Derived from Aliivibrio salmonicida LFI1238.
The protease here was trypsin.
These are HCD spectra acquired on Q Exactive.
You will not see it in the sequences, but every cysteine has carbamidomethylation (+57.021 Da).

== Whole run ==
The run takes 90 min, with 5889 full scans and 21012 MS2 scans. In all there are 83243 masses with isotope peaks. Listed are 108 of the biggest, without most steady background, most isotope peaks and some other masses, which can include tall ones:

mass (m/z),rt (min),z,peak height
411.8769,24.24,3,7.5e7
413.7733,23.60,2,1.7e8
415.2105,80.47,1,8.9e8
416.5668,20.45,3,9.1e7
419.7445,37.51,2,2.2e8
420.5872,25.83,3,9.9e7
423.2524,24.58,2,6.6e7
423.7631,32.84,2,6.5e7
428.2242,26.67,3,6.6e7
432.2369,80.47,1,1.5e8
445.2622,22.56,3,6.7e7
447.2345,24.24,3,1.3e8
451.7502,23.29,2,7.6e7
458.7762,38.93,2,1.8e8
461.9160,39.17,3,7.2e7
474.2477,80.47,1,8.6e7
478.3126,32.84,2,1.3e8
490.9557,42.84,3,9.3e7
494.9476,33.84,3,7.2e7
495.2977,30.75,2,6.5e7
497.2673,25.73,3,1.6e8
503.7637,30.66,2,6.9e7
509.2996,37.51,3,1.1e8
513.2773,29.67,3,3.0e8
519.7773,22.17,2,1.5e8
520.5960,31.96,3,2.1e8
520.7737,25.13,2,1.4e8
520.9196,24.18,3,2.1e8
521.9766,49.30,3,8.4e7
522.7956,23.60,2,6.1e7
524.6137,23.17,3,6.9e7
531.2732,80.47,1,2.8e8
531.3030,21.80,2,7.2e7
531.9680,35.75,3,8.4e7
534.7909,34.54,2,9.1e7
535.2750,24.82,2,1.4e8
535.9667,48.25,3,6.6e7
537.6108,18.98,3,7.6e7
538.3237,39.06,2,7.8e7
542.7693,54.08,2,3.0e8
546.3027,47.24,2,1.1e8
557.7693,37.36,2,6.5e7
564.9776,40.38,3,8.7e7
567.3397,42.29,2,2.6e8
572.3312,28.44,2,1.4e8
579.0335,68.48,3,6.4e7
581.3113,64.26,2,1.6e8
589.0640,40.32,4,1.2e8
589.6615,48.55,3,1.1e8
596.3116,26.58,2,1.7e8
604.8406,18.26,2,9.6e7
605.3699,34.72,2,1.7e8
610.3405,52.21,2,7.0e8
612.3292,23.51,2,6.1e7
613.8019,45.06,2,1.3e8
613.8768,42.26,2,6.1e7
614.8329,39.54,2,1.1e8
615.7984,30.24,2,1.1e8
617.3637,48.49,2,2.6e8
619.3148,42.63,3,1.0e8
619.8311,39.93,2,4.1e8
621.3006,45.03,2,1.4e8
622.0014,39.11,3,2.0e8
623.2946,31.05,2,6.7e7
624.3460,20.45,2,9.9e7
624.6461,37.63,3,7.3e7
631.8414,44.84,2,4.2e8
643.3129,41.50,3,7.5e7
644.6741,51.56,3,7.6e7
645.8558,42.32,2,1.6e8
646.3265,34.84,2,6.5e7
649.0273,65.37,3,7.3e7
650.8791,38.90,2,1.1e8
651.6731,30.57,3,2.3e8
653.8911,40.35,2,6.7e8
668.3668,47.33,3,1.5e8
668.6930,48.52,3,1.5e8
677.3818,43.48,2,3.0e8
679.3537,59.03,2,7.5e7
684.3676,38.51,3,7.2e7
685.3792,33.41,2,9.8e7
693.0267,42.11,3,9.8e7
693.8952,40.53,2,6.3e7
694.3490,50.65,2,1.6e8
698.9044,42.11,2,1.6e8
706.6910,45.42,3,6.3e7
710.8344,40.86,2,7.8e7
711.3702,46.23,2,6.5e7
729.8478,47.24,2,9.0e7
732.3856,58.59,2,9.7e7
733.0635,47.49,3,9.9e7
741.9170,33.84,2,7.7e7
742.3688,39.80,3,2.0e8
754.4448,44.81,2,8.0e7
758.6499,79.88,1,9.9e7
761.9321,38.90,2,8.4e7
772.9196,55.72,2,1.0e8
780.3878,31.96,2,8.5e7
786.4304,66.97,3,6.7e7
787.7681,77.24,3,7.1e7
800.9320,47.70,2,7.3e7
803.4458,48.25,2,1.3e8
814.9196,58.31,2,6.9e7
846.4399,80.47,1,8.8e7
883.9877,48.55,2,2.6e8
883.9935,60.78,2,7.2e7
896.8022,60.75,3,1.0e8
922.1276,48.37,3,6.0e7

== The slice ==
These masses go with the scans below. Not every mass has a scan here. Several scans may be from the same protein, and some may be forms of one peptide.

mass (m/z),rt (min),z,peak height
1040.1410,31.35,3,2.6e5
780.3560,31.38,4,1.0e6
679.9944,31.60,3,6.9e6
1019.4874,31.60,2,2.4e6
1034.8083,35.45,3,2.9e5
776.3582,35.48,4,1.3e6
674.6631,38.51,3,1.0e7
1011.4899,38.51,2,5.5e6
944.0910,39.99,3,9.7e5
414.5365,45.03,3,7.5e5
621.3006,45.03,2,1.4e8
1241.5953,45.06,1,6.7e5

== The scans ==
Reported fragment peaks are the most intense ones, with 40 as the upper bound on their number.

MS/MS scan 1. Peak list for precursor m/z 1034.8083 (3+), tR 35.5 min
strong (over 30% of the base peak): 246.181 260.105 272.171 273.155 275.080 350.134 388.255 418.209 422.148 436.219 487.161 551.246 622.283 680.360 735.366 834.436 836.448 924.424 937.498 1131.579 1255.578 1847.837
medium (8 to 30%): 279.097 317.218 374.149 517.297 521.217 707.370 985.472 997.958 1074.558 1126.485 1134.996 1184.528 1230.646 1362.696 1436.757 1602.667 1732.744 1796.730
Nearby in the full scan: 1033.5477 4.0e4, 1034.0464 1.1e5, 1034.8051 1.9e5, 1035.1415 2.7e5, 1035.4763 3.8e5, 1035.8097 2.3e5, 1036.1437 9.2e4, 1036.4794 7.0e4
Proposed sequence: SGKYDAIVCNFPNCDMVGHTGVYEAAVK
Confidence: 99%
Fragment assignments:
735.366 → b7
1131.579 → y11
924.424 → y17++
622.283 → b6
436.219 → b4
551.246 → b5
937.498 → y9
487.161 → internal-PNCD
1847.837 → y17
388.255 → y4
834.436 → b8
836.448 → y8
246.181 → y2
275.080 → internal-CN
273.155 → b3
350.134 → internal-YDA
680.360 → y6
418.209 → b4-H2O
1255.578 → b11
422.148 → internal-CNF
260.105 → internal-VC
317.218 → y3
1074.558 → y10
1184.528 → y21++
1230.646 → y12
517.297 → y5
707.370 → a7
374.149 → internal-VCN
1134.996 → y20++
997.958 → y18++
279.097 → internal-YD
521.217 → internal-VCNF
1126.485 → y20-NH3++

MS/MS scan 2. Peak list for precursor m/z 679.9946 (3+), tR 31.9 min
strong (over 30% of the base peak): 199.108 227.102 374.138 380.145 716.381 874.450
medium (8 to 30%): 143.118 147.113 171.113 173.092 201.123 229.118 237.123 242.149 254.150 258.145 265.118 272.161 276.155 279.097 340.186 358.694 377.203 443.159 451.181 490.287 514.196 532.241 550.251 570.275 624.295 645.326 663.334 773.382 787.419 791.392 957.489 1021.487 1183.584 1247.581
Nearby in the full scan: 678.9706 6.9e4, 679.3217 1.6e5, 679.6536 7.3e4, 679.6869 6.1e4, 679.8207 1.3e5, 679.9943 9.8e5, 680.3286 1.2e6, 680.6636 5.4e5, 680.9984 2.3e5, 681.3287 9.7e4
Proposed sequence: VATYDLQPEM(ox)SAPELTEK
Confidence: 99%
Fragment assignments:
716.381 → y6
227.102 → internal-PE
380.145 → internal-TYD
374.138 → internal-PEM(ox)
199.108 → internal-PE-CO
874.450 → y8
171.113 → b2
624.295 → y11++
143.118 → a2
237.123 → internal-TY-CO
1021.487 → y9
377.203 → y3
490.287 → y4
1247.581 → y11
1183.584 → y11-CH4SO
340.186 → internal-PEL
957.489 → y9-CH4SO
358.694 → y6++
272.161 → b3
773.382 → b7-H2O
147.113 → y1
787.419 → y7
201.123 → internal-DL-CO
791.392 → b7
265.118 → internal-TY
279.097 → internal-YD
550.251 → b5
532.241 → b5-H2O
254.150 → b3-H2O
451.181 → internal-ATYD
645.326 → b6-H2O
242.149 → internal-LQ
229.118 → internal-DL
276.155 → y2
258.145 → y2-H2O
570.275 → internal-PELTE
663.334 → b6
173.092 → internal-AT

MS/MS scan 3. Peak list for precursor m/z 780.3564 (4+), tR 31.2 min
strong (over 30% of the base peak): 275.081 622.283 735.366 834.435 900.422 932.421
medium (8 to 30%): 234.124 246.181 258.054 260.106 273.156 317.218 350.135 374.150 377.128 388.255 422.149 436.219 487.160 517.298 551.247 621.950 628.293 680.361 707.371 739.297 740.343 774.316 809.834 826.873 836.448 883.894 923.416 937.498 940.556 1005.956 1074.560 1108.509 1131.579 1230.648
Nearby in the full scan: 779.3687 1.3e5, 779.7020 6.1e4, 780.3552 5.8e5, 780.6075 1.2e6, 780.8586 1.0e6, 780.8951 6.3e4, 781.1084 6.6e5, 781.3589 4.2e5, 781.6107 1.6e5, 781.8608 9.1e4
Against scan 1, this peptide measures about 15.99 Da heavier. Recurring here: that scan's y4, y5, y6, y8, y9, y10, y11 and y12. Shifted by that mass, divided by the ion's charge: scan 1's y17++ to 932.421, y18++ to 1005.956.
Proposed sequence: SGKYDAIVCNFPNCDM(ox)VGHTGVYEAAVK
Confidence: 99%
Fragment assignments:
735.366 → b7
932.421 → y17++
622.283 → b6
275.081 → internal-CN
834.435 → b8
900.422 → y17-CH4SO++
1131.579 → y11
388.255 → y4
836.448 → y8
1108.509 → b10
937.498 → y9
246.181 → y2
621.950 → y17+++
551.247 → b5
260.106 → internal-VC
317.218 → y3
487.160 → internal-PNCD
628.293 → b11++
422.149 → internal-CNF
680.361 → y6
883.894 → y16++
374.150 → internal-VCN
707.371 → a7
436.219 → b4
826.873 → y15++
350.135 → internal-YDA
1005.956 → y18++
923.416 → y17-H2O++
273.156 → b3
517.298 → y5
1230.648 → y12
1074.560 → y10

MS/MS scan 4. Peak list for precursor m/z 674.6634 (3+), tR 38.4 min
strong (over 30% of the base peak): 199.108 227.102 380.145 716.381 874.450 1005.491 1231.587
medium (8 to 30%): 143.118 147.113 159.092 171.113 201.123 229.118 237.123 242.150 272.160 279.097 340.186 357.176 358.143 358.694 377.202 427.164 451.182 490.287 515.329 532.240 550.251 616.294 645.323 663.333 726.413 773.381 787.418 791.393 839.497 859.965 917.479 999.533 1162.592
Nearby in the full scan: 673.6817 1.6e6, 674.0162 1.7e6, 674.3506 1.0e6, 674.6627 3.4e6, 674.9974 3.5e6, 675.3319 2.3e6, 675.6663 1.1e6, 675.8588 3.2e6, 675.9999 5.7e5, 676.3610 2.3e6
Relative to scan 2, this peptide measures about 15.99 Da lighter. Recurring here: that scan's b7, y1, y3, y4, y6, y6++, y7 and y8. Moved by the same mass, divided by the ion's charge: that scan's y9 to 1005.491, y11 to 1231.587, y11++ to 616.294.
Proposed sequence: VATYDLQPEMSAPELTEK
Confidence: 99%
Fragment assignments:
227.102 → internal-PE
716.381 → y6
199.108 → internal-PE-CO
874.450 → y8
380.145 → internal-TYD
1005.491 → y9
1231.587 → y11
171.113 → b2
377.202 → y3
787.418 → y7
490.287 → y4
358.694 → y6++
550.251 → b5
340.186 → internal-PEL
143.118 → a2
773.381 → b7-H2O
791.393 → b7
532.240 → b5-H2O
272.160 → b3
451.182 → internal-ATYD
242.150 → internal-LQ
645.323 → b6-H2O
357.176 → internal-DLQ
201.123 → internal-DL-CO
663.333 → b6
229.118 → internal-DL
147.113 → y1
279.097 → internal-YD
616.294 → y11++
358.143 → internal-PEM

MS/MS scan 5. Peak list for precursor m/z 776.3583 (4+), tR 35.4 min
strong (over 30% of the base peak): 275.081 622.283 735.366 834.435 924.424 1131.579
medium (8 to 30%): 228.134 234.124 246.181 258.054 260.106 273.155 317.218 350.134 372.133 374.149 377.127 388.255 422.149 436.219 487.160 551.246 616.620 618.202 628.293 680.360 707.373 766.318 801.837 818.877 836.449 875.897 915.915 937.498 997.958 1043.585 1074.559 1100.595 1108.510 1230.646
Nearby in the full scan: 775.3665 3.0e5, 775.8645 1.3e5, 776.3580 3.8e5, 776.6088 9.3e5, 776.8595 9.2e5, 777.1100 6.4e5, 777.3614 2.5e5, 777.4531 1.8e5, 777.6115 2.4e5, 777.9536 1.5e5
The same neutral mass as scan 1, at another charge and at about the same time. Recurring here: that scan's y6, y8, y9, y10, y11, y12, y17++ and y18++.
Proposed sequence: SGKYDAIVCNFPNCDMVGHTGVYEAAVK
Confidence: 99%
Fragment assignments:
924.424 → y17++
735.366 → b7
622.283 → b6
275.081 → internal-CN
1131.579 → y11
834.435 → b8
937.498 → y9
487.160 → internal-PNCD
836.449 → y8
388.255 → y4
246.181 → y2
260.106 → internal-VC
551.246 → b5
680.360 → y6
1108.510 → b10
422.149 → internal-CNF
875.897 → y16++
1230.646 → y12
317.218 → y3
618.202 → internal-PNCDM
915.915 → y17-NH3++
616.620 → y17+++
350.134 → internal-YDA
374.149 → internal-VCN
372.133 → internal-PNC
1074.559 → y10
628.293 → b11++
707.373 → a7
818.877 → y15++
997.958 → y18++
436.219 → b4
273.155 → b3

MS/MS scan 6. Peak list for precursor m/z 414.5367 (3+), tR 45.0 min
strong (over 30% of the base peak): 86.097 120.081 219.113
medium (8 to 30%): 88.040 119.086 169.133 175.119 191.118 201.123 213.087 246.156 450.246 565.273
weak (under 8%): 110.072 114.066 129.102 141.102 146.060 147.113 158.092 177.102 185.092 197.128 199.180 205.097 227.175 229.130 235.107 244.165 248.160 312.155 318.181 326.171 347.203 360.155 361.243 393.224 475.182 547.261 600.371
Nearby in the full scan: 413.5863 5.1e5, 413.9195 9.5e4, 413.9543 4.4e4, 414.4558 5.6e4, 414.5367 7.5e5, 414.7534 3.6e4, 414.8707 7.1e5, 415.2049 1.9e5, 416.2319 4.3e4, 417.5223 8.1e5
Proposed sequence: AFVPDFDGFAR
Confidence: 99%
Fragment assignments:
120.081 → Imm-F
219.113 → b2
191.118 → a2
450.246 → y4
246.156 → y2
175.119 → y1
88.040 → Imm-D
213.087 → internal-PD
169.133 → internal-VP-CO
565.273 → y5
177.102 → internal-GF-CO
318.181 → b3
197.128 → internal-VP
229.130 → y2-NH3
158.092 → y1-NH3
393.224 → y3
547.261 → y5-H2O
185.092 → internal-PD-CO
475.182 → internal-PDFD
205.097 → internal-GF
360.155 → internal-PDF
312.155 → internal-VPD

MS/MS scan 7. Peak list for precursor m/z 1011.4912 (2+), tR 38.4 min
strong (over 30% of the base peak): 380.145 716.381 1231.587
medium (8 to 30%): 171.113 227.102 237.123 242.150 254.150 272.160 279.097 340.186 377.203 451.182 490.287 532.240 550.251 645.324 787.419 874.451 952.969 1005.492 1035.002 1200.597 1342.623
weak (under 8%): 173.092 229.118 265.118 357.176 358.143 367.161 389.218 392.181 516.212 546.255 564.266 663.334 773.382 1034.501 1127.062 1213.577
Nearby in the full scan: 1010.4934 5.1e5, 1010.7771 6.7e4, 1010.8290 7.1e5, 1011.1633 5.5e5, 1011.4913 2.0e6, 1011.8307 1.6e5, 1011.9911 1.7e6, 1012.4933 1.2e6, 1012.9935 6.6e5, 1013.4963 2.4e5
Same neutral mass as scan 4, at another charge and at about the same time. Shared peaks include that scan's b6, y3, y4, y6, y7, y8, y9 and y11.
Proposed sequence: VATYDLQPEMSAPELTEK
Confidence: 99%
Fragment assignments:
1231.587 → y11
716.381 → y6
380.145 → internal-TYD
227.102 → internal-PE
1342.623 → y12-NH3
272.160 → b3
254.150 → b3-H2O
237.123 → internal-TY-CO
451.182 → internal-ATYD
377.203 → y3
874.451 → y8
532.240 → b5-H2O
787.419 → y7
550.251 → b5
171.113 → b2
490.287 → y4
279.097 → internal-YD
1005.492 → y9
340.186 → internal-PEL
645.324 → b6-H2O
242.150 → internal-LQ
265.118 → internal-TY
357.176 → internal-DLQ
229.118 → internal-DL
1213.577 → y11-H2O
392.181 → internal-YDL
773.382 → b7-H2O
516.212 → internal-PEMSA
173.092 → internal-AT
358.143 → internal-PEM
663.334 → b6

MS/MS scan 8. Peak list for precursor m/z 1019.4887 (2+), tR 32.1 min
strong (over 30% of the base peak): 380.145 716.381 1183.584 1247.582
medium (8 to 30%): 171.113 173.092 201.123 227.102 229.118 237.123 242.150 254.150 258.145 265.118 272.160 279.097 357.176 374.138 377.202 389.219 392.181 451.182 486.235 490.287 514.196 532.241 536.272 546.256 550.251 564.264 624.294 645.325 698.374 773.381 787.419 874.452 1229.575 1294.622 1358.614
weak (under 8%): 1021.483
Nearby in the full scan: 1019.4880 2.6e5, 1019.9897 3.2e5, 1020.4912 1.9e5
The same neutral mass as scan 2, in a different charge state and at about the same time. Recurring here: scan 2's y3, y4, y6, y7, y8, y9, y11 and y11++.
Proposed sequence: VATYDLQPEM(ox)SAPELTEK
Confidence: 99%
Fragment assignments:
1247.582 → y11
716.381 → y6
1183.584 → y11-CH4SO
380.145 → internal-TYD
272.160 → b3
254.150 → b3-H2O
451.182 → internal-ATYD
237.123 → internal-TY-CO
377.202 → y3
227.102 → internal-PE
532.241 → b5-H2O
550.251 → b5
171.113 → b2
279.097 → internal-YD
242.150 → internal-LQ
645.325 → b6-H2O
490.287 → y4
874.452 → y8
374.138 → internal-PEM(ox)
787.419 → y7
357.176 → internal-DLQ
1358.614 → y12-NH3
265.118 → internal-TY
392.181 → internal-YDL
229.118 → internal-DL
773.381 → b7-H2O
698.374 → y6-H2O
173.092 → internal-AT
1229.575 → y11-H2O
258.145 → y2-H2O
201.123 → internal-DL-CO
624.294 → y11++
1021.483 → y9

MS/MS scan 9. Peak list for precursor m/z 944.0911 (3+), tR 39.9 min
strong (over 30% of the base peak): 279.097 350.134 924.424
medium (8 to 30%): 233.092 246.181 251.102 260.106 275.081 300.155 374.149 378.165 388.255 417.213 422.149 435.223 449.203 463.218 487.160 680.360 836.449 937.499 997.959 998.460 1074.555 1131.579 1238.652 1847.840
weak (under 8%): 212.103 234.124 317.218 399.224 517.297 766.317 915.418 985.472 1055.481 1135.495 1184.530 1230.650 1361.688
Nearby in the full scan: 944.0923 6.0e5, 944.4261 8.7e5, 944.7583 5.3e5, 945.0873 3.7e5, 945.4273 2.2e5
Relative to scan 1, the neutral mass is about 272.15 Da lighter. Shared peaks include that scan's y9, y10, y11, y12, y17, y17++, y18++ and y21++. Shifted by that mass: scan 1's b5 to 279.097 (b2 here), b6 to 350.134 (b3 here), b7 to 463.218 (b4 here).
Proposed sequence: YDAIVCNFPNCDMVGHTGVYEAAVK
Confidence: 99%
Fragment assignments:
350.134 → b3
279.097 → b2
924.424 → y17++
1131.579 → y11
275.081 → internal-CN
435.223 → a4
487.160 → internal-PNCD
422.149 → internal-CNF
463.218 → b4
300.155 → internal-DAI
998.460 → y18++ 13C
1847.840 → y17
260.106 → internal-VC
388.255 → y4
251.102 → a2
937.499 → y9
997.959 → y18++
836.449 → y8
449.203 → internal-GVYE
374.149 → internal-VCN
246.181 → y2
1074.555 → y10
680.360 → y6
317.218 → y3
1230.650 → y12
1184.530 → y21++
212.103 → internal-PN
1361.688 → y13
915.418 → y17-H2O++
517.297 → y5
399.224 → internal-DAIV

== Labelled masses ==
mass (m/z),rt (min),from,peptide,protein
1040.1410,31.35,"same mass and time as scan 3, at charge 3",SGKYDAIVCNFPNCDM(ox)VGHTGVYEAAVK,gpmI
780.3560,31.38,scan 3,SGKYDAIVCNFPNCDM(ox)VGHTGVYEAAVK,gpmI
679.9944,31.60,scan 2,VATYDLQPEM(ox)SAPELTEK,gpmI
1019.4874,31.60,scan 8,VATYDLQPEM(ox)SAPELTEK,gpmI
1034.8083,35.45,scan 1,SGKYDAIVCNFPNCDMVGHTGVYEAAVK,gpmI
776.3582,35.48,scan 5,SGKYDAIVCNFPNCDMVGHTGVYEAAVK,gpmI
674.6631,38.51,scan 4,VATYDLQPEMSAPELTEK,gpmI
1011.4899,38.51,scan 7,VATYDLQPEMSAPELTEK,gpmI
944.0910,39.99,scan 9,YDAIVCNFPNCDMVGHTGVYEAAVK,gpmI
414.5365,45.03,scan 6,AFVPDFDGFAR,gpmI
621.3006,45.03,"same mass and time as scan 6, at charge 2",AFVPDFDGFAR,gpmI
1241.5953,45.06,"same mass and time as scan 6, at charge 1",AFVPDFDGFAR,gpmI

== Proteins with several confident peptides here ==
- Scans 1, 2, 3, 4, 5, 6, 7, 8 and 9: 4 peptides of 2,3-bisphosphoglycerate-independent phosphoglycerate mutase (gpmI, B6EHF5). These scans cover residues 278-288, 369-386 and 393-420 of its 516 residues.